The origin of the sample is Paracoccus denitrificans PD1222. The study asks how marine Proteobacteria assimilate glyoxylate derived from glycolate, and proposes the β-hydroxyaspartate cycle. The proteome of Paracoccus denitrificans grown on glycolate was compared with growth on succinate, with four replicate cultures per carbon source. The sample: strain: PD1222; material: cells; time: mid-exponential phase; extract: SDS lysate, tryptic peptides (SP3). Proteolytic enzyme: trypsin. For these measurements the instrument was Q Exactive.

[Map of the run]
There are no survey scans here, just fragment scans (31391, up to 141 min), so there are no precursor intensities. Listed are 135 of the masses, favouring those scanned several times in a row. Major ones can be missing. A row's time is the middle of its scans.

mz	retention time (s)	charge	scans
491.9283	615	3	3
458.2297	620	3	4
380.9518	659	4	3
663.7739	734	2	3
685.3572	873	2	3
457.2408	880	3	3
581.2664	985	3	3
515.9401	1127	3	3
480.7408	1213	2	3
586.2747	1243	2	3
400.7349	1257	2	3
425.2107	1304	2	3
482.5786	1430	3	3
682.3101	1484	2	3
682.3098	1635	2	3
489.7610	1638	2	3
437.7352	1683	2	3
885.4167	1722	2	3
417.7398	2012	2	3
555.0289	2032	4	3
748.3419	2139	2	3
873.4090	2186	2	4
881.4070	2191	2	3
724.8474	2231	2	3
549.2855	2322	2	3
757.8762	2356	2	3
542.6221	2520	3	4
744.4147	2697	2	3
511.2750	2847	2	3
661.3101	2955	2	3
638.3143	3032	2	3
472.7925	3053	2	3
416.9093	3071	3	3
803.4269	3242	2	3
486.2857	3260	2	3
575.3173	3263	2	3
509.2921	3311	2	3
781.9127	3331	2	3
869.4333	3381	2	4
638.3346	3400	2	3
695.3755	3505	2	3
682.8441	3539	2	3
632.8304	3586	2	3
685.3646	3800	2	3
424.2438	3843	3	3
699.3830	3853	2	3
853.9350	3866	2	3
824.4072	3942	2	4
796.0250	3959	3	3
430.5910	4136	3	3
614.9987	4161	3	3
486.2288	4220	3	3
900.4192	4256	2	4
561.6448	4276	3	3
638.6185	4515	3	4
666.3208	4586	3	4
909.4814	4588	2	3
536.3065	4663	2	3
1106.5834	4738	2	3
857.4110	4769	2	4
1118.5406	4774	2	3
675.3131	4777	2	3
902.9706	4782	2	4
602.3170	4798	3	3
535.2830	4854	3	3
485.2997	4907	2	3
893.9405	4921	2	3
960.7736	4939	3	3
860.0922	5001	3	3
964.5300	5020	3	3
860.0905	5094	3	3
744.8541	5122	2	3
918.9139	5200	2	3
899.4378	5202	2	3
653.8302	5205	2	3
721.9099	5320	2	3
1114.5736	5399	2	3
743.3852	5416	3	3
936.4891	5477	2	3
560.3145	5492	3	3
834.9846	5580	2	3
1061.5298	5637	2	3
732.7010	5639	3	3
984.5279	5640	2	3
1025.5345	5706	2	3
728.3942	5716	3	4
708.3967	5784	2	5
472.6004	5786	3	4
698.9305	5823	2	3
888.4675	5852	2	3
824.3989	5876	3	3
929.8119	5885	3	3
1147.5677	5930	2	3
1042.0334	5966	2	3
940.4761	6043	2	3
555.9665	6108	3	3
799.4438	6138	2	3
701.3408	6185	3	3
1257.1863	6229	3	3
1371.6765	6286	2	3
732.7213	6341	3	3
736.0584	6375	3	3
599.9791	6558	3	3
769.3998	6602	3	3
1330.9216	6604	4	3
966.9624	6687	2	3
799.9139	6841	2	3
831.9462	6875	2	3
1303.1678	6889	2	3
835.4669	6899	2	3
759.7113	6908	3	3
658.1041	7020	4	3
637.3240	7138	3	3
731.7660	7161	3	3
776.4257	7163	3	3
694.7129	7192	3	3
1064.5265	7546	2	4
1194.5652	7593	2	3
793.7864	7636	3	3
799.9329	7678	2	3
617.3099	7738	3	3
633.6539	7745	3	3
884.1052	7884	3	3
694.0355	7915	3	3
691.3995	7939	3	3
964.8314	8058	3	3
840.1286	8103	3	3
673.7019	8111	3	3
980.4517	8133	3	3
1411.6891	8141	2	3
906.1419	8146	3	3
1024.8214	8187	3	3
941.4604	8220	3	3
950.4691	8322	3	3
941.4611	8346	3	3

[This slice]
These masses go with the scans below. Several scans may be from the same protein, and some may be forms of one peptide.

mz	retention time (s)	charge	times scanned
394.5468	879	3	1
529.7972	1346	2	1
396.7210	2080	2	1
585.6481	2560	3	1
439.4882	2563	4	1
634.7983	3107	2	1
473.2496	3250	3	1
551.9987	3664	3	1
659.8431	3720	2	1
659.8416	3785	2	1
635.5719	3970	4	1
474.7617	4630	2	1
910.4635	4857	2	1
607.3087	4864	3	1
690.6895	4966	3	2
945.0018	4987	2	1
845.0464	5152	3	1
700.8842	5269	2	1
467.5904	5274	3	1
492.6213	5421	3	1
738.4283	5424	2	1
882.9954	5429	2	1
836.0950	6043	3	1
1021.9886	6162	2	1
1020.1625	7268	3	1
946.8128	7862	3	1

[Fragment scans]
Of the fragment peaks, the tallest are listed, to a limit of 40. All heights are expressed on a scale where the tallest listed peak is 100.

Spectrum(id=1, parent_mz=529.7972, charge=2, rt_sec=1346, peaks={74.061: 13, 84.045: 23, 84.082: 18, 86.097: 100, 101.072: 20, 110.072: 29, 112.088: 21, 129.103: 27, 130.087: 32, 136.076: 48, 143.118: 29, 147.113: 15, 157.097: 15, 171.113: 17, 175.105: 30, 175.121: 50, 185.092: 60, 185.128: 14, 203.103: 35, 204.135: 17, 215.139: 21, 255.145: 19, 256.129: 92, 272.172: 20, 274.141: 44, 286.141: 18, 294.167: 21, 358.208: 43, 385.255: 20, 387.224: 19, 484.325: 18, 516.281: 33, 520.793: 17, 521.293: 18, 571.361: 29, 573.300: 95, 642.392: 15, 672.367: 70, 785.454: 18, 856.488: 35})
Assignments:
147.113 → y1 +K
204.135 → y2 +G
516.281 → y6
573.300 → y7 +G
672.367 → y8 +V
785.454 → y9 +L
856.488 → y10 +A
203.103 → b2 +TT
274.141 → b3 +A
387.224 → b4 +L
129.103 → y1-H2O
130.087 → y1-NH3
185.092 → b2-H2O
256.129 → b3-H2O
74.061 → a1
175.105 → a2
520.793 → p-H2O++
157.097 → int. VG
185.128 → int. AL
84.082 → imm(K-NH3)
86.097 → imm(L/I)
521.293 → p-H2O++ isotope
Possible sequences: {"TTALVGPSGAGK": "99%"}
Probable second peptide in the scan: RHYEQDDASVLPR, 3+, precursor 529.26. Ions: y1 175.121, y2 272.172, b2 294.167, y3 385.255, y4 484.325, y5 571.361, y6 642.392

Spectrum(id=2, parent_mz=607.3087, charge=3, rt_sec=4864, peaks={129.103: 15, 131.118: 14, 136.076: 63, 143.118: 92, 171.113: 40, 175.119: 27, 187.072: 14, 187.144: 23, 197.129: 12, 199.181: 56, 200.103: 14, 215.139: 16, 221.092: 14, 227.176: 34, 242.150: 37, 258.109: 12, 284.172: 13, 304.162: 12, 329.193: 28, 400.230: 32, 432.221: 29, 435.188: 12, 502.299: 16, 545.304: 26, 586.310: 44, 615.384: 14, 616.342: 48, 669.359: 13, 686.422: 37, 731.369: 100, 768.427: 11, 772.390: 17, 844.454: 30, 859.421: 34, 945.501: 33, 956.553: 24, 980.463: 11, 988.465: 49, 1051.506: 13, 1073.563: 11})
Assignments:
175.119 → y1 +R
304.162 → y2 +E
432.221 → y3 +Q
545.304 → y4 +L
616.342 → y5 +A
731.369 → y6 +D
844.454 → y7 +L
945.501 → y8 +T
1073.563 → y9 +Q
171.113 → b2 +AV
143.118 → a2
187.072 → int. DA
187.144 → int. TL-CO
197.129 → int. TL-H2O
200.103 → int. AQ
215.139 → int. TL
221.092 → int. YG
242.150 → int. LQ
258.109 → int. QE
435.188 → int. YGVD
136.076 → imm(Y)
Possible sequences: {"AVYGVDAAQTLDALQER": "99%"}

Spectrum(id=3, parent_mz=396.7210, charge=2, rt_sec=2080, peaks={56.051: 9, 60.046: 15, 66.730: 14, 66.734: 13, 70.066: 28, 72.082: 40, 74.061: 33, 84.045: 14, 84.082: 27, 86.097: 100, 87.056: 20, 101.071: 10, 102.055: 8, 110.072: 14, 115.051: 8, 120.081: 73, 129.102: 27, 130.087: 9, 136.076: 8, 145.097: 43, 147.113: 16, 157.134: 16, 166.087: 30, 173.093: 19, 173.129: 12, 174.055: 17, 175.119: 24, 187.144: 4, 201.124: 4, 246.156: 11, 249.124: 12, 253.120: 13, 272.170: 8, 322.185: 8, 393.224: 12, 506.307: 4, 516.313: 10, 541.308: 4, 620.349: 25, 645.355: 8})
Assignments:
175.119 → y1 +R
246.156 → y2 +A
393.224 → y3 +F
506.307 → y4 +L
620.349 → y5 +N
173.093 → b2 +TA
74.061 → a1
145.097 → a2
86.097 → imm(L/I)
87.056 → imm(N)
120.081 → imm(F)
Possible sequences: {"TANLFAR": "99%"}

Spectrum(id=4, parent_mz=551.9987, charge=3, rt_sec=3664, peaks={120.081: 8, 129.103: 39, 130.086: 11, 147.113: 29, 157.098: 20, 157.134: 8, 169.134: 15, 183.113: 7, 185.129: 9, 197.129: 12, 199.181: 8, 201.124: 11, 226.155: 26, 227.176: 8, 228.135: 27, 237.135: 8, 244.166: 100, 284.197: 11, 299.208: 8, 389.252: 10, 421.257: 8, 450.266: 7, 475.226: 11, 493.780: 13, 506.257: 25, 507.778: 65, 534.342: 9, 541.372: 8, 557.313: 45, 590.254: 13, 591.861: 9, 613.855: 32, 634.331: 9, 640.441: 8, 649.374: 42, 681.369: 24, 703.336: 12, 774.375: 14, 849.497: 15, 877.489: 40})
Assignments:
147.113 → y1 +K
244.166 → y2 +P
541.372 → y5 +LAI
640.441 → y6 +V
389.252 → y7++ +H
681.369 → b6
877.489 → b8 +PV
507.778 → b9++ +H
557.313 → b10++ +V
613.855 → b11++ +L
649.374 → b12++ +A
129.103 → y1-H2O
130.086 → y1-NH3
226.155 → y2-H2O
201.124 → a2
849.497 → a8
157.134 → int. LA-CO
169.134 → int. PV-CO
185.129 → int. LA
197.129 → int. PV
237.135 → int. VH
284.197 → int. VLA
421.257 → int. HVLA
Possible sequences: {"DIRPQAPVHVLAIPK": "99%"}

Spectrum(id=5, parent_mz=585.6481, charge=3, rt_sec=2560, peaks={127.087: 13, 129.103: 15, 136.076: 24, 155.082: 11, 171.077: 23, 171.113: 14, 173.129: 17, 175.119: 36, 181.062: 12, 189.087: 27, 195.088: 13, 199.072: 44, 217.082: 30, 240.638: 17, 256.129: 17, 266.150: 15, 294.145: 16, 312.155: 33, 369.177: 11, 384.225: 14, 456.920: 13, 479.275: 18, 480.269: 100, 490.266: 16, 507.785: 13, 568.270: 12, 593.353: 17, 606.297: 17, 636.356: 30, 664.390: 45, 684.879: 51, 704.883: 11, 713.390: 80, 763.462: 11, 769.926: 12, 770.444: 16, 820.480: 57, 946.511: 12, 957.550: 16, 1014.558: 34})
Assignments:
175.119 → y1 +R
480.269 → y4 +PHA
240.638 → y4++
593.353 → y5 +L
664.390 → y6 +A
763.462 → y7 +V
820.480 → y8 +G
479.275 → y9++ +H
1014.558 → y10 +G
507.785 → y10++
636.356 → y13++ +TGV
684.879 → y14++ +P
713.390 → y15++ +G
769.926 → y16++ +L
217.082 → b2 +ES
704.883 → y15-NH3++
199.072 → b2-H2O
312.155 → b3-H2O
369.177 → b4-H2O
189.087 → a2
127.087 → int. GP-CO
155.082 → int. GP
171.113 → int. LG
195.088 → int. GH
256.129 → int. GPT
Possible sequences: {"ESLGPTGVGHGVALPHAR": "99%"}

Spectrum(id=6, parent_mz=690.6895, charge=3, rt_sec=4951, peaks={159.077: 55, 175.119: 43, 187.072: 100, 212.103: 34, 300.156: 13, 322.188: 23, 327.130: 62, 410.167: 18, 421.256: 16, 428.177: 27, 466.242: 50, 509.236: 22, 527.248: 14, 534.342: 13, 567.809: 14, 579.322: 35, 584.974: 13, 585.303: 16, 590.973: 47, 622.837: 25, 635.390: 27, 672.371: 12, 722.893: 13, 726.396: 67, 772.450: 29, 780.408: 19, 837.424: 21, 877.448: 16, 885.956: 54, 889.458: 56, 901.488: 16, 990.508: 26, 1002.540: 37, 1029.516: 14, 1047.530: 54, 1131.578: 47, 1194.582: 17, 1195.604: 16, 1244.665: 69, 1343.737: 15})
Assignments:
175.119 → y1 +R
322.188 → y2 +F
421.256 → y3 +V
534.342 → y4 +L
635.390 → y5 +T
772.450 → y6 +H
901.488 → y7 +E
1002.540 → y8 +T
1131.578 → y9 +E
1244.665 → y10 +L
622.837 → y10++
1343.737 → y11 +V
672.371 → y11++
722.893 → y12++ +T
780.408 → y13++ +D
837.424 → y14++ +N
885.956 → y15++ +P
590.973 → y15+++
187.072 → b2 +GE
300.156 → b3 +I
877.448 → y15-NH3++
159.077 → a2
212.103 → int. PN
327.130 → int. PND
428.177 → int. PNDT
527.248 → int. PNDTV
Possible sequences: {"GEIPNDTVLETEHTLVFR": "99%"}

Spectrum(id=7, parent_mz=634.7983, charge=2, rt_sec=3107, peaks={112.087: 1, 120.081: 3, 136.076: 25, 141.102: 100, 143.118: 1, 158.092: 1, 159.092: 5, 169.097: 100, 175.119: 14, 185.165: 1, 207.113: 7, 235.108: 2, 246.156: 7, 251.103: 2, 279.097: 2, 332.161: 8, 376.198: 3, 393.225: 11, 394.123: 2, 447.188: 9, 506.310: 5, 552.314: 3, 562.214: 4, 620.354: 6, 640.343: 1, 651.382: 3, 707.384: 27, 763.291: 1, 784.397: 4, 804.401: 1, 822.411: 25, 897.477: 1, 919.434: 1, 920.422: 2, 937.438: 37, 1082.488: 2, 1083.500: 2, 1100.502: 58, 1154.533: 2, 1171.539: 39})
Assignments:
175.119 → y1 +R
246.156 → y2 +A
393.225 → y3 +F
506.310 → y4 +I
620.354 → y5 +N
707.384 → y6 +S
822.411 → y7 +D
937.438 → y8 +D
1100.502 → y9 +Y
1171.539 → y10 +A
169.097 → b2 +PA
332.161 → b3 +Y
447.188 → b4 +D
562.214 → b5 +D
763.291 → b7 +SN
158.092 → y1-NH3
376.198 → y3-NH3
804.401 → y7-H2O
919.434 → y8-H2O
1082.488 → y9-H2O
141.102 → a2
207.113 → int. AY-CO
235.108 → int. AY
251.103 → int. YD-CO
279.097 → int. YD
394.123 → int. YDD
112.087 → imm(R-NH3)
120.081 → imm(F)
136.076 → imm(Y)
1083.500 → y9-H2O isotope
Possible sequences: {"PAYDDSNIFAR": "99%"}

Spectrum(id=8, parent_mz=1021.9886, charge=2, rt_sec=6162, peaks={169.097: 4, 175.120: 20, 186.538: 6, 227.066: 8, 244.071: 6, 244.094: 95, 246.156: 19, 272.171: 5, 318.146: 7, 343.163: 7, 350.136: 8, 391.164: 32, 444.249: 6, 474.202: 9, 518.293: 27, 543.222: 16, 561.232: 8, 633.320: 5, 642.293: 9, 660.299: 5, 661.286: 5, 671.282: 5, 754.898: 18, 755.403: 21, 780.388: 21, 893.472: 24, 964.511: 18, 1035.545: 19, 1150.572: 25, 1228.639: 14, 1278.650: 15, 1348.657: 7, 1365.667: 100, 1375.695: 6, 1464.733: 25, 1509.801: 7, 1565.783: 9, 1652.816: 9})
Assignments:
175.120 → y1 +R
518.293 → y4 +ETL
633.320 → y5 +D
780.388 → y6 +F
893.472 → y7 +L
964.511 → y8 +A
1035.545 → y9 +A
1150.572 → y10 +D
1365.667 → y12 +SQ
1464.733 → y13 +V
1565.783 → y14 +T
1652.816 → y15 +S
244.094 → b2 +DQ
391.164 → b3 +F
227.066 → b2-NH3
561.232 → b5-H2O
660.299 → b6-H2O
661.286 → b6-NH3
Possible sequences: {"DQFSTVSQDAALFDETLR": "99%"}

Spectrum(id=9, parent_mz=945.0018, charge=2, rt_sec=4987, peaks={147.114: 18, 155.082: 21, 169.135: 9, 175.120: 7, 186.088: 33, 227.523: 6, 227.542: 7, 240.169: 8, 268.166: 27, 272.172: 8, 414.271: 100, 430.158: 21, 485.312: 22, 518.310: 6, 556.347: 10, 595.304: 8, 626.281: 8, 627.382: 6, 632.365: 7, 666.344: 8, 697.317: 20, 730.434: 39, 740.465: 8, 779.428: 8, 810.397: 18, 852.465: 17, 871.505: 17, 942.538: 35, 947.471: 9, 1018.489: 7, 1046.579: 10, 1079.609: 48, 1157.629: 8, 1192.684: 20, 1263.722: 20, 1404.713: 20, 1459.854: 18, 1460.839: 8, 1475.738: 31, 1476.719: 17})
Assignments:
147.114 → y1 +K
414.271 → y4 +PGI
485.312 → y5 +A
556.347 → y6 +A
627.382 → y7 +A
740.465 → y8 +L
871.505 → y9 +M
942.538 → y10 +A
1079.609 → y11 +H
1192.684 → y12 +L
1263.722 → y13 +A
632.365 → y13++
1459.854 → y15 +PV
730.434 → y15++
852.465 → y17++ +ED
186.088 → b2 +AN
430.158 → b4 +ED
626.281 → b6 +PV
697.317 → b7 +A
810.397 → b8 +L
947.471 → b9 +H
1018.489 → b10 +A
1404.713 → b14
1475.738 → b15 +A
779.428 → y16-NH3++
155.082 → int. PG
268.166 → int. PVA
518.310 → int. PVALH
Possible sequences: {"ANEDPVALHAMLAAAPGIK": "99%"}

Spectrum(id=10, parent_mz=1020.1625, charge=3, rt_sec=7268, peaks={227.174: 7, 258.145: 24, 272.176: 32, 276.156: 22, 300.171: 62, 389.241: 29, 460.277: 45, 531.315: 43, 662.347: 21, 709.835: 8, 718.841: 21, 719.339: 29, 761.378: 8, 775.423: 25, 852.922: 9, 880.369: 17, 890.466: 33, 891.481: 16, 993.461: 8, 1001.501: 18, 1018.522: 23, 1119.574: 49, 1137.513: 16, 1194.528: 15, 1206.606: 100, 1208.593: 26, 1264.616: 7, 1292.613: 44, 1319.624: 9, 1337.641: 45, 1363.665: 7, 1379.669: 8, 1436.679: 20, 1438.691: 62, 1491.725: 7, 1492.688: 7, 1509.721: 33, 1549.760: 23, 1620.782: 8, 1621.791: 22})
Assignments:
276.156 → y2 +EK
389.241 → y3 +L
460.277 → y4 +A
531.315 → y5 +A
662.347 → y6 +M
890.466 → y8 +DL
1018.522 → y9 +Q
1119.574 → y10 +T
1206.606 → y11 +S
1337.641 → y12 +M
1438.691 → y13 +T
1509.721 → y14 +A
300.171 → b2 +LW
1292.613 → b12
1379.669 → b13 +S
1436.679 → b14 +G
718.841 → b14++
1549.760 → b15 +L
1620.782 → b16 +A
258.145 → y2-H2O
1001.501 → y9-NH3
1319.624 → y12-H2O
1491.725 → y14-H2O
1492.688 → y14-NH3
709.835 → b14-H2O++
852.922 → b17-NH3++
272.176 → a2
719.339 → b14++ isotope
Possible sequences: {"LWLGPQHC[+57.0215]SGGVSGLATMSTQDLMAALEK": "99%"}

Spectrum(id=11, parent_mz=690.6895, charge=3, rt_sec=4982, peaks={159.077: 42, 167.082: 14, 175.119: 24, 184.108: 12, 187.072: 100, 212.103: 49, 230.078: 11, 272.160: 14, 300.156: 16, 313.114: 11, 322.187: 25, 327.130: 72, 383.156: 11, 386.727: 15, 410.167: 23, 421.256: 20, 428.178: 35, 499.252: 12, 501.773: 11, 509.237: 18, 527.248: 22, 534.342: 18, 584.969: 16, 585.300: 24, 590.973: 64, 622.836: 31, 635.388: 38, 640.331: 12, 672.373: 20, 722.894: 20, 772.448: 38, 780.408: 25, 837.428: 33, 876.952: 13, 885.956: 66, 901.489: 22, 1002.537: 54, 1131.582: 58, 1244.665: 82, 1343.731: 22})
The same precursor as scan 6. Recurring here: scan 6's y10++, y11, y11++, y12++, y13++, y14++, y15++ and y15+++.
Assignments:
175.119 → y1 +R
322.187 → y2 +F
421.256 → y3 +V
534.342 → y4 +L
635.388 → y5 +T
772.448 → y6 +H
386.727 → y6++
901.489 → y7 +E
1002.537 → y8 +T
501.773 → y8++
1131.582 → y9 +E
1244.665 → y10 +L
622.836 → y10++
1343.731 → y11 +V
672.373 → y11++
722.894 → y12++ +T
780.408 → y13++ +D
837.428 → y14++ +N
885.956 → y15++ +P
590.973 → y15+++
187.072 → b2 +GE
300.156 → b3 +I
876.952 → y15-H2O++
159.077 → a2
272.160 → a3
184.108 → int. PN-CO
212.103 → int. PN
230.078 → int. ND
327.130 → int. PND
428.178 → int. PNDT
527.248 → int. PNDTV
640.331 → int. PNDTVL
Possible sequences: {"GEIPNDTVLETEHTLVFR": "99%"}

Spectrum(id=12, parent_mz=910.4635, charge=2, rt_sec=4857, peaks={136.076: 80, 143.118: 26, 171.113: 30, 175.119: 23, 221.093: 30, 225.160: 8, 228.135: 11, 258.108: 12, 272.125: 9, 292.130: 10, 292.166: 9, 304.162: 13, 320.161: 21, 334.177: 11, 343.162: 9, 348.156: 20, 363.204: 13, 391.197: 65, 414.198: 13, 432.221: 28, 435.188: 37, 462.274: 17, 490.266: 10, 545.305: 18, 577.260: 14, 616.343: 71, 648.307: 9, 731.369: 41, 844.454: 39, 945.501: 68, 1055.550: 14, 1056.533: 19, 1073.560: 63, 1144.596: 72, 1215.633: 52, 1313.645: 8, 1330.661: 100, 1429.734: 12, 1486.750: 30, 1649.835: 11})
Same neutral mass as scan 2, in a different charge state and at about the same time. The peaks in common include that scan's y2, y3, y4, y5, y6, y7, y8 and y9.
Assignments:
175.119 → y1 +R
304.162 → y2 +E
432.221 → y3 +Q
545.305 → y4 +L
616.343 → y5 +A
731.369 → y6 +D
844.454 → y7 +L
945.501 → y8 +T
1073.560 → y9 +Q
1144.596 → y10 +A
1215.633 → y11 +A
1330.661 → y12 +D
1429.734 → y13 +V
1486.750 → y14 +G
171.113 → b2 +AV
334.177 → b3 +Y
391.197 → b4 +G
490.266 → b5 +V
1055.550 → y9-H2O
1056.533 → y9-NH3
1313.645 → y12-NH3
143.118 → a2
363.204 → a4
462.274 → a5
221.093 → int. YG
258.108 → int. QE
272.125 → int. GVD
320.161 → int. VYG
343.162 → int. GVDA
435.188 → int. YGVD
136.076 → imm(Y)
Possible sequences: {"AVYGVDAAQTLDALQER": "99%"}

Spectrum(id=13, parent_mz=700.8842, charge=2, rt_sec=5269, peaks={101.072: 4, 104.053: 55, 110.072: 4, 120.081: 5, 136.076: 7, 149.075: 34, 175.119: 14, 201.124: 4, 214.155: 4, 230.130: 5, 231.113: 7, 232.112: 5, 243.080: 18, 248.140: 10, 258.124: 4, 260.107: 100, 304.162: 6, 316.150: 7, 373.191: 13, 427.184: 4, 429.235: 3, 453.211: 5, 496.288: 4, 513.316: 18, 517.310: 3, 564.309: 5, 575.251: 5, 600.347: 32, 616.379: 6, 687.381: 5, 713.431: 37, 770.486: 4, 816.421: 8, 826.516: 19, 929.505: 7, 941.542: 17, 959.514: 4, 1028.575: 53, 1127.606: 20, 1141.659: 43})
Assignments:
175.119 → y1 +R
513.316 → y5
600.347 → y6 +S
713.431 → y7 +L
826.516 → y8 +I
941.542 → y9 +D
1028.575 → y10 +S
1141.659 → y11 +I
260.107 → b2 +MQ
373.191 → b3 +I
575.251 → b5 +SD
496.288 → y5-NH3
243.080 → b2-NH3
232.112 → a2
201.124 → int. IS
316.150 → int. ISD
429.235 → int. ISDI
101.072 → imm(Q)
104.053 → imm(M)
Possible sequences: {"MQISDILSPAAVR": "99%"}
Probable second peptide in the scan: QFPADEVVALASR, 2+, precursor 701.87. Ions: y5 517.310, y6 616.379, y9 959.514, y11 1127.606

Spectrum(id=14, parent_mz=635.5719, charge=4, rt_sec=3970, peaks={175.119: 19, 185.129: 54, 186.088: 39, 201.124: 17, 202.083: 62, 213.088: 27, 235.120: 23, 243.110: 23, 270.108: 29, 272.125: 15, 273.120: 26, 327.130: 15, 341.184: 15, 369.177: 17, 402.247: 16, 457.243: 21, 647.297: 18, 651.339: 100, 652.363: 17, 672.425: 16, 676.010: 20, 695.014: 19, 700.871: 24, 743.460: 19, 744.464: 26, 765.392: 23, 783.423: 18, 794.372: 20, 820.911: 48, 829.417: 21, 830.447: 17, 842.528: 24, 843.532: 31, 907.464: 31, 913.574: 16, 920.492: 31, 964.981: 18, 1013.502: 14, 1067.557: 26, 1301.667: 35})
Assignments:
175.119 → y1 +R
402.247 → y4 +LGG
783.423 → y7 +MHI
920.492 → y8 +H
1067.557 → y9 +F
1301.667 → y11 +PH
651.339 → y11++
700.871 → y12++ +V
765.392 → y13++ +E
829.417 → y14++ +Q
907.464 → y16++ +GV
964.981 → y17++ +D
1013.502 → y18++ +P
676.010 → y18+++
695.014 → y19+++ +G
185.129 → b2 +AI
457.243 → b5 +SNA
820.911 → y14-NH3++
369.177 → b4-NH3
186.088 → int. NA
201.124 → int. IS
202.083 → int. SN
213.088 → int. PD
235.120 → int. PH
243.110 → int. NAG
270.108 → int. GPD
272.125 → int. DGV
273.120 → int. SNA
327.130 → int. GPDG
Possible sequences: {"AISNAGPDGVQEVPHFHMHILGGR": "99%"}

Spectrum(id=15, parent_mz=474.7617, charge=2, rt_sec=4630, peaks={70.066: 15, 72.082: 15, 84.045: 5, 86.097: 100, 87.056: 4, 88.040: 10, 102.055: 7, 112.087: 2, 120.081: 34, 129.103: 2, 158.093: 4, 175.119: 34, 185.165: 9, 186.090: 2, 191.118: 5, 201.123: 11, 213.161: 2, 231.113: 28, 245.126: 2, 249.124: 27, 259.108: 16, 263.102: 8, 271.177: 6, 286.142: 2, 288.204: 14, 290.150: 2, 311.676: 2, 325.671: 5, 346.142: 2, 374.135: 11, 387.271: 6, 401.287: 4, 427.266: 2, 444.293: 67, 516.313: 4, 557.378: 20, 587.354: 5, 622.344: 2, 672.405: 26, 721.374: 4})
Assignments:
175.119 → y1 +R
288.204 → y2 +L
387.271 → y3 +V
444.293 → y4 +G
557.378 → y5 +L
672.405 → y6 +D
158.093 → y1-NH3
271.177 → y2-NH3
427.266 → y4-NH3
259.108 → b2-H2O
374.135 → b3-H2O
102.055 → a1
249.124 → a2
185.165 → int. VL-CO
213.161 → int. VL
263.102 → int. FD
286.142 → int. DLG
72.082 → imm(V)
84.045 → imm(E-H2O)
86.097 → imm(L/I)
88.040 → imm(D)
112.087 → imm(R-NH3)
120.081 → imm(F)
Possible sequences: {"EFDLGVLR": "99%"}

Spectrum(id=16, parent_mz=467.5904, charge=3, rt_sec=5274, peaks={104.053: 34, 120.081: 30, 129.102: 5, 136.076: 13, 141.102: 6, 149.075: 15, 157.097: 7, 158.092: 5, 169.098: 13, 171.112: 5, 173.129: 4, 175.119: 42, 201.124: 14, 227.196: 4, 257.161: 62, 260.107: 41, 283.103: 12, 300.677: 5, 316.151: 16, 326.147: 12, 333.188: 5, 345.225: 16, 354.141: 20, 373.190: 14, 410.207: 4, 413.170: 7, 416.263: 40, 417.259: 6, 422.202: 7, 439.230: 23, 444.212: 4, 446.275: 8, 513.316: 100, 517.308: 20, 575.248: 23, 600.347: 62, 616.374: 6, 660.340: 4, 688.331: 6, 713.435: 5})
Same neutral mass as scan 13, at another charge and at about the same time. The peaks in common include that scan's b2, b3, b5, y1, y5, y6 and y7.
Assignments:
175.119 → y1 +R
345.225 → y3 +AV
416.263 → y4 +A
513.316 → y5 +P
257.161 → y5++
600.347 → y6 +S
300.677 → y6++
713.435 → y7 +L
260.107 → b2 +MQ
373.190 → b3 +I
575.248 → b5 +SD
688.331 → b6 +I
158.092 → y1-NH3
660.340 → a6
141.102 → int. PA-CO
169.098 → int. PA
171.112 → int. AV
173.129 → int. IS-CO
201.124 → int. IS
316.151 → int. ISD
444.212 → int. QISD
104.053 → imm(M)
Possible sequences: {"MQISDILSPAAVR": "99%"}
Probable second peptide in the scan: QFPADEVVALASR, 3+, precursor 468.25. Ions: y3 333.188, y4 446.275, y5 517.308, y6 616.374

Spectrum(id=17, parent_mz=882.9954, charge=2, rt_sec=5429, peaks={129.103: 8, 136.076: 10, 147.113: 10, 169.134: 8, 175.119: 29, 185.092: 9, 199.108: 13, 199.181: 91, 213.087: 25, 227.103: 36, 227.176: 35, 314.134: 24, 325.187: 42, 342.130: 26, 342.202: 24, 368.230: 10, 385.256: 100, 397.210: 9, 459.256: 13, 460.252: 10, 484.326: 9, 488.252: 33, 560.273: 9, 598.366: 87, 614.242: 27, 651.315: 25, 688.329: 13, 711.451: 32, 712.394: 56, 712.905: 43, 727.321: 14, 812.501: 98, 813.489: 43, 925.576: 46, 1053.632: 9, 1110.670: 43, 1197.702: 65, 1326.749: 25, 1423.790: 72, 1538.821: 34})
Assignments:
175.119 → y1 +R
385.256 → y3 +PL
484.326 → y4 +V
598.366 → y6 +GG
711.451 → y7 +L
812.501 → y8 +T
925.576 → y9 +I
1053.632 → y10 +Q
1110.670 → y11 +G
1197.702 → y12 +S
1326.749 → y13 +E
1423.790 → y14 +P
712.394 → y14++
1538.821 → y15 +D
227.176 → b2 +LI
342.202 → b3 +D
368.230 → y3-NH3
199.181 → a2
185.092 → int. DP-CO
199.108 → int. PE-CO
213.087 → int. DP
227.103 → int. PE
314.134 → int. PES
342.130 → int. DPE
Possible sequences: {"LIDPESGQITLGGVPLR": "99%"}

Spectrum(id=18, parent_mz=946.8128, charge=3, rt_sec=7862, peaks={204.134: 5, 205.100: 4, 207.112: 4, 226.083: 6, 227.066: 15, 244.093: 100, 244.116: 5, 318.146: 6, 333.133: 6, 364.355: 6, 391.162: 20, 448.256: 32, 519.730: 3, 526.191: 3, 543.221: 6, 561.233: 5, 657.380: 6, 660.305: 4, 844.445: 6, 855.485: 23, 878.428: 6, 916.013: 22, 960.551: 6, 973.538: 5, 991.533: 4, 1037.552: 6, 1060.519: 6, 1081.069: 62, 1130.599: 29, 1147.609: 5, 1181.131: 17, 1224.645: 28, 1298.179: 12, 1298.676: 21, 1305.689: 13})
Assignments:
657.380 → y11++
916.013 → y16++
973.538 → y17++ +D
1037.552 → y18++ +Q
1081.069 → y19++ +S
1130.599 → y20++ +V
1181.131 → y21++ +T
1224.645 → y22++ +S
1298.179 → y23++ +F
244.093 → b2 +DQ
391.162 → b3 +F
226.083 → b2-H2O
227.066 → b2-NH3
561.233 → b5-H2O
660.305 → b6-H2O
1298.676 → y23++ isotope
Possible sequences: {"DQFSTVSQDAALFDETLRENILLGR": "90%"}

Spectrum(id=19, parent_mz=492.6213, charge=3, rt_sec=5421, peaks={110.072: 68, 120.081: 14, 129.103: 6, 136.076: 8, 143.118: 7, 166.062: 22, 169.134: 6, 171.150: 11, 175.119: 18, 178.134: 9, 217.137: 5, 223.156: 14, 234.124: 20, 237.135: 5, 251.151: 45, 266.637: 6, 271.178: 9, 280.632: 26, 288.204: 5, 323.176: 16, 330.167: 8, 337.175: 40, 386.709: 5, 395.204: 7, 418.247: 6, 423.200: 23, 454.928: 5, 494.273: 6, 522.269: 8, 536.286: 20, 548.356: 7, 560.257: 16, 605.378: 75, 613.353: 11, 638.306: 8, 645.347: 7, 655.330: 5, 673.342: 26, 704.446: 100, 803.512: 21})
Assignments:
175.119 → y1 +R
288.204 → y2 +L
548.356 → y4 +LF
605.378 → y5 +G
704.446 → y6 +V
803.512 → y7 +V
613.353 → y11++
454.928 → y12+++ +H
251.151 → b2 +LH
536.286 → b5 +GLD
673.342 → b6 +H
337.175 → b6++
386.709 → b7++ +V
271.178 → y2-NH3
418.247 → y3-NH3
655.330 → b6-H2O
223.156 → a2
645.347 → a6
237.135 → int. HV
423.200 → int. HGLD
110.072 → imm(H)
120.081 → imm(F)
Possible sequences: {"LHGLDHVVGLFLR": "99%"}

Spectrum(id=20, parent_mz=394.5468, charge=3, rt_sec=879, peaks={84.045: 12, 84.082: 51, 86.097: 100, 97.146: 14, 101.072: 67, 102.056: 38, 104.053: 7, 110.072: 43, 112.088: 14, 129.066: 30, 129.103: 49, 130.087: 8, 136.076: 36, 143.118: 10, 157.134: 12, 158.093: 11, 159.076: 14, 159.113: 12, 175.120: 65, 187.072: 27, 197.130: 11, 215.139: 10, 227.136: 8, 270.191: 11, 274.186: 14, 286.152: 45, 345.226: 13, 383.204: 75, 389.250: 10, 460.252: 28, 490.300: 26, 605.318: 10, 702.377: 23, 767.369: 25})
Assignments:
175.120 → y1 +R
389.250 → y3 +TI
490.300 → y4 +T
605.318 → y5 +D
702.377 → y6 +P
286.152 → b2 +RE
383.204 → b3 +P
158.093 → y1-NH3
270.191 → y2-H2O
84.045 → imm(E-H2O)
86.097 → imm(L/I)
102.056 → imm(E)
112.088 → imm(R-NH3)
Possible sequences: {"REPPPDTTIR": "99%"}

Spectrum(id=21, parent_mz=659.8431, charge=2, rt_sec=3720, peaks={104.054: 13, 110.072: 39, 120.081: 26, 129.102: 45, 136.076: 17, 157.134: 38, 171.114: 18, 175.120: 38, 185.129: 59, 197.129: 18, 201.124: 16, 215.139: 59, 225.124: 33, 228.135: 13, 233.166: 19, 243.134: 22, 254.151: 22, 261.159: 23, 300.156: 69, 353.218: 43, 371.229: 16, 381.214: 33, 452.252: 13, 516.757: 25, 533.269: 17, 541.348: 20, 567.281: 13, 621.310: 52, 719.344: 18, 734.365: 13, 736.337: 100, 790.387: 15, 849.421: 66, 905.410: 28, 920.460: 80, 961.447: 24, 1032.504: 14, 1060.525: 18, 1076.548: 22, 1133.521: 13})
Assignments:
175.120 → y1 +R
621.310 → y6
736.337 → y7 +D
849.421 → y8 +L
920.460 → y9 +A
1076.548 → y11 +GV
243.134 → b2 +EL
300.156 → b3 +G
225.124 → b2-H2O
381.214 → b4-H2O
452.252 → b5-H2O
215.139 → a2
171.114 → int. LG
228.135 → int. GVA
120.081 → imm(F)
Possible sequences: {"ELGVALDGGQGFR": "99%"}
Probable second peptide in the scan: LADIDAWSAEAR, 2+, precursor 659.32. Ions: b2 185.129, y5 533.269, y6 719.344, y7 790.387, y8 905.410, y10 1133.521

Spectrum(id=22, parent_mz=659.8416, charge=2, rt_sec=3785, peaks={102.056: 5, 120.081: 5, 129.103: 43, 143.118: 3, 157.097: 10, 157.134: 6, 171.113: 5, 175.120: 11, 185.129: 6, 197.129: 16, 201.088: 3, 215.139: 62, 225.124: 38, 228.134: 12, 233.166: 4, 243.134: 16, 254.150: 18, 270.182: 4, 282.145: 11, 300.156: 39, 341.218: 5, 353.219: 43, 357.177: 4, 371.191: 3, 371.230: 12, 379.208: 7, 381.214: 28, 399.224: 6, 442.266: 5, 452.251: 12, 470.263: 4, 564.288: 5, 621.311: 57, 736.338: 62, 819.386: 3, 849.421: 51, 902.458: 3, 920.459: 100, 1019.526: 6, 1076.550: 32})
Same precursor as scan 21. Shared peaks include scan 21's b2, b3, y1, y6, y7, y8, y9 and y11.
Assignments:
175.120 → y1 +R
379.208 → y3 +GF
564.288 → y5 +GQ
621.311 → y6 +G
736.338 → y7 +D
849.421 → y8 +L
920.459 → y9 +A
1019.526 → y10 +V
1076.550 → y11 +G
243.134 → b2 +EL
300.156 → b3 +G
399.224 → b4 +V
470.263 → b5 +A
225.124 → b2-H2O
282.145 → b3-H2O
381.214 → b4-H2O
452.251 → b5-H2O
102.056 → a1
215.139 → a2
371.230 → a4
442.266 → a5
129.103 → int. GV-CO
143.118 → int. LG-CO
157.097 → int. GV
157.134 → int. AL-CO
171.113 → int. LG
185.129 → int. AL
228.134 → int. GVA
270.182 → int. LGV
341.218 → int. LGVA
357.177 → int. ALDG
120.081 → imm(F)
Possible sequences: {"ELGVALDGGQGFR": "99%"}

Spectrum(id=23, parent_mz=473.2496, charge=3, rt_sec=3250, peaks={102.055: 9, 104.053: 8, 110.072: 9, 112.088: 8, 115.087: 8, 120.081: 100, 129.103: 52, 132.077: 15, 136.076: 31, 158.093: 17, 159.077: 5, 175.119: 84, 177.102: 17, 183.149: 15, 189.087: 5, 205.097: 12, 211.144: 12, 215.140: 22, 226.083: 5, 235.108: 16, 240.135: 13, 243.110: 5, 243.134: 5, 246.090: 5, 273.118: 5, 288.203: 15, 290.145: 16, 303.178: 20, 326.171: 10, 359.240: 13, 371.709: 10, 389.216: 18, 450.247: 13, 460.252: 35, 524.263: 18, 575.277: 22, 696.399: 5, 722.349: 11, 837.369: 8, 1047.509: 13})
Assignments:
175.119 → y1 +R
290.145 → y2 +D
389.216 → y3 +V
460.252 → y4 +A
575.277 → y5 +D
722.349 → y6 +F
837.369 → y7 +D
1047.509 → y9 +PL
524.263 → y9++
243.134 → b2 +LE
696.399 → b6
158.093 → y1-NH3
273.118 → y2-NH3
215.140 → a2
183.149 → int. PL-CO
211.144 → int. PL
326.171 → int. PLD
102.055 → imm(E)
112.088 → imm(R-NH3)
120.081 → imm(F)
Possible sequences: {"LEKPLDFDAVDR": "99%"}

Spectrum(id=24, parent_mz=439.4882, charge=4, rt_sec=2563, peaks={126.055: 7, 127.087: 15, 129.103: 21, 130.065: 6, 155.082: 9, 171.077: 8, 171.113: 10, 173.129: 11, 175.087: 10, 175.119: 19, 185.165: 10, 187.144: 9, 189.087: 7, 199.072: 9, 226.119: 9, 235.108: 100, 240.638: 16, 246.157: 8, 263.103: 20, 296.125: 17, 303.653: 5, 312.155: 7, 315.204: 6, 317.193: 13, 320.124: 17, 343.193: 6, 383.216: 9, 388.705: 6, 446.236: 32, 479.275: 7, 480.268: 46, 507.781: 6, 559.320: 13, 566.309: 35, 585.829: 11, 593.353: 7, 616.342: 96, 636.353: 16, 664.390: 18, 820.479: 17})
The same neutral mass as scan 5, in a different charge state and at about the same time. Recurring here: that scan's y4, y4++, y5, y6, y8, y9++, y10++ and y13++.
Assignments:
175.119 → y1 +R
246.157 → y2 +A
383.216 → y3 +H
480.268 → y4 +P
240.638 → y4++
593.353 → y5 +L
664.390 → y6 +A
820.479 → y8 +GV
479.275 → y9++ +H
507.781 → y10++ +G
585.829 → y12++ +GV
636.353 → y13++ +T
199.072 → b2-H2O
312.155 → b3-H2O
189.087 → a2
Possible sequences: {"ESLGPTGVGHGVALPHAR": "99%"}

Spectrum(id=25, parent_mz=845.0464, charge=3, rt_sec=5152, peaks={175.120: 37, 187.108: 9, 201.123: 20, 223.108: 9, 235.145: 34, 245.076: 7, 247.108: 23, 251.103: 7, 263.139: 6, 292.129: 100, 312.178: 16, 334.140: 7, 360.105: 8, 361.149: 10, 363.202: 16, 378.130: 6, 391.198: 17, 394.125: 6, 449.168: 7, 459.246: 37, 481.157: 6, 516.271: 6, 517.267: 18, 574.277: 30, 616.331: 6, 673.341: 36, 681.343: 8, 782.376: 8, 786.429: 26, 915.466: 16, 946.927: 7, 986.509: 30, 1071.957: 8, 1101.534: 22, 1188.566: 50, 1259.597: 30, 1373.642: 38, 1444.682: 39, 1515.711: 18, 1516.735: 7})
Assignments:
175.120 → y1 +R
312.178 → y2 +H
459.246 → y3 +F
574.277 → y4 +D
673.341 → y5 +V
786.429 → y6 +I
915.466 → y7 +E
986.509 → y8 +A
1101.534 → y9 +D
1188.566 → y10 +S
1259.597 → y11 +A
1373.642 → y12 +N
1444.682 → y13 +A
1515.711 → y14 +A
946.927 → y17++ +DDF
1071.957 → y19++ +SY
292.129 → b3 +GAY
391.198 → b4 +V
363.202 → a4
187.108 → int. VS
223.108 → int. SY-CO
235.145 → int. YV-CO
251.103 → int. SY
263.139 → int. YV
334.140 → int. DFA
378.130 → int. DDF
394.125 → int. YDD
449.168 → int. DDFA
481.157 → int. SYDD
Possible sequences: {"GAYVSYDDFAANASDAEIVDFHR": "99%"}

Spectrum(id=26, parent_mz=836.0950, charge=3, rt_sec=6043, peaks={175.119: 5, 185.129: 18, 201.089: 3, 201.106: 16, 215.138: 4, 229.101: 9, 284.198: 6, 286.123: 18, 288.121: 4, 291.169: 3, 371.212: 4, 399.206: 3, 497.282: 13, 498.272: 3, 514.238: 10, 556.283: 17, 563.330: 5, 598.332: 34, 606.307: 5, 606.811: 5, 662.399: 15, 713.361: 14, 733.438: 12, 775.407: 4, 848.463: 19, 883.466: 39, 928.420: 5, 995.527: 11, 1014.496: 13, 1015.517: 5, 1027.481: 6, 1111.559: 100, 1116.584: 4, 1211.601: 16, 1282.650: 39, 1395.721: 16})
Assignments:
175.119 → y1 +R
497.282 → y5
598.332 → y6 +T
713.361 → y7 +D
883.466 → y9 +GL
1014.496 → y10 +M
1111.559 → y11 +P
556.283 → y11++
185.129 → b2 +AI
284.198 → b3 +V
563.330 → b6 +AAH
662.399 → b7 +V
733.438 → b8 +A
848.463 → b9 +D
995.527 → b10 +F
498.272 → b10++
1211.601 → b12 +TD
606.307 → b12++
1282.650 → b13 +A
1395.721 → b14 +L
201.106 → int. PM-CO
229.101 → int. PM
286.123 → int. PMG
288.121 → int. TDA
399.206 → int. LPMG
514.238 → int. PMGLD
606.811 → b12++ isotope
Possible sequences: {"AIVAAHVADFTDALPMGLDTPAGPR": "99%"}

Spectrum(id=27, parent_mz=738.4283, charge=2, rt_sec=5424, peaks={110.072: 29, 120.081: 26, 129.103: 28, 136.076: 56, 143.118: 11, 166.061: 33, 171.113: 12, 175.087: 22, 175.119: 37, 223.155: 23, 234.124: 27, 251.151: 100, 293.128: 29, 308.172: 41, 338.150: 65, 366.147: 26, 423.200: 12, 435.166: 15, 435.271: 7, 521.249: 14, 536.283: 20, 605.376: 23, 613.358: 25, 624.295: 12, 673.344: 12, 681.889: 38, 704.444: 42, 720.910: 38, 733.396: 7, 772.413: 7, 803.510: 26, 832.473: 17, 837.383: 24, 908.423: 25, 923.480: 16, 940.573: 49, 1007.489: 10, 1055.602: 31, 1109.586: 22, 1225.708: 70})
The same neutral mass as scan 19, at another charge and at about the same time. Recurring here: that scan's b2, b5, b6, y1, y5, y6, y7 and y11++.
Assignments:
175.119 → y1 +R
435.271 → y3 +FL
605.376 → y5 +GL
704.444 → y6 +V
803.510 → y7 +V
940.573 → y8 +H
1055.602 → y9 +D
1225.708 → y11 +GL
613.358 → y11++
681.889 → y12++ +H
251.151 → b2 +LH
308.172 → b3 +G
536.283 → b5 +LD
673.344 → b6 +H
772.413 → b7 +V
223.155 → a2
143.118 → int. GL-CO
171.113 → int. GL
423.200 → int. HGLD
110.072 → imm(H)
120.081 → imm(F)
Possible sequences: {"LHGLDHVVGLFLR": "99%"}

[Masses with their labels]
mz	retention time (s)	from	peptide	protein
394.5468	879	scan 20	REPPPDTTIR	ABC transporter related protein (A1AZZ8)
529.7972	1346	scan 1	TTALVGPSGAGK	ABC transporter related protein (A1AZZ8)
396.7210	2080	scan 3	TANLFAR	ABC transporter related protein (A1AZZ8)
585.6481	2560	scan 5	ESLGPTGVGHGVALPHAR	PTS IIA-like nitrogen-regulatory protein PtsN (A1B596)
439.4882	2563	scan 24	ESLGPTGVGHGVALPHAR	PTS IIA-like nitrogen-regulatory protein PtsN (A1B596)
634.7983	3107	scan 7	PAYDDSNIFAR	Histidine triad (HIT) protein (A1B359)
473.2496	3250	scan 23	LEKPLDFDAVDR	PTS IIA-like nitrogen-regulatory protein PtsN (A1B596)
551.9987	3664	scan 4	DIRPQAPVHVLAIPK	Histidine triad (HIT) protein (A1B359)
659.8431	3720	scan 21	ELGVALDGGQGFR	Histidine triad (HIT) protein (A1B359)
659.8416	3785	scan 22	ELGVALDGGQGFR	Histidine triad (HIT) protein (A1B359)
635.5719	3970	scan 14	AISNAGPDGVQEVPHFHMHILGGR	Histidine triad (HIT) protein (A1B359)
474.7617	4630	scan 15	EFDLGVLR	ABC transporter related protein (A1AZZ8)
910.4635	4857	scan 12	AVYGVDAAQTLDALQER	PTS IIA-like nitrogen-regulatory protein PtsN (A1B596)
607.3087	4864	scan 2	AVYGVDAAQTLDALQER	PTS IIA-like nitrogen-regulatory protein PtsN (A1B596)
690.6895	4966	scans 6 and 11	GEIPNDTVLETEHTLVFR	Histidine triad (HIT) protein (A1B359)
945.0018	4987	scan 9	ANEDPVALHAMLAAAPGIK	PTS IIA-like nitrogen-regulatory protein PtsN (A1B596)
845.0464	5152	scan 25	GAYVSYDDFAANASDAEIVDFHR	Histidine triad (HIT) protein (A1B359)
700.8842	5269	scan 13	MQISDILSPAAVR	PTS IIA-like nitrogen-regulatory protein PtsN (A1B596)
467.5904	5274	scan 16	MQISDILSPAAVR	PTS IIA-like nitrogen-regulatory protein PtsN (A1B596)
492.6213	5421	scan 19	LHGLDHVVGLFLR	PTS IIA-like nitrogen-regulatory protein PtsN (A1B596)
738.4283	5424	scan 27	LHGLDHVVGLFLR	PTS IIA-like nitrogen-regulatory protein PtsN (A1B596)
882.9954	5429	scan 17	LIDPESGQITLGGVPLR	ABC transporter related protein (A1AZZ8)
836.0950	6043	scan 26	AIVAAHVADFTDALPMGLDTPAGPR	ABC transporter related protein (A1AZZ8)
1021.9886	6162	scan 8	DQFSTVSQDAALFDETLR	ABC transporter related protein (A1AZZ8)
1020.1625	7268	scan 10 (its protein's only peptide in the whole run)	LWLGPQHC[+57.0215]SGGVSGLATMSTQDLMAALEK	Disulfide bond formation protein DsbB (A1B8T8) (rests on one peptide)
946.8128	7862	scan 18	DQFSTVSQDAALFDETLRENILLGR	ABC transporter related protein (A1AZZ8)

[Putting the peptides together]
- Scans 1, 3, 8, 15, 17, 18, 20 and 26: 8 peptides of ABC transporter related protein (Pden_0730, A1AZZ8). These scans cover residues 8-14, 334-343, 369-380, 390-439 and 449-473 of its 579 residues.
- Scans 2, 5, 9, 12, 13, 16, 19, 23, 24 and 27: 6 peptides of PTS IIA-like nitrogen-regulatory protein PtsN (Pden_2603, A1B596). These scans cover residues 1-13, 34-93 and 134-152 of its 154 residues.
- Scans 4, 6, 7, 11, 14, 21, 22 and 25: 6 peptides of Histidine triad (HIT) protein (Pden_1856, A1B359). These scans cover residues 2-12, 16-71 and 79-115 of its 124 residues.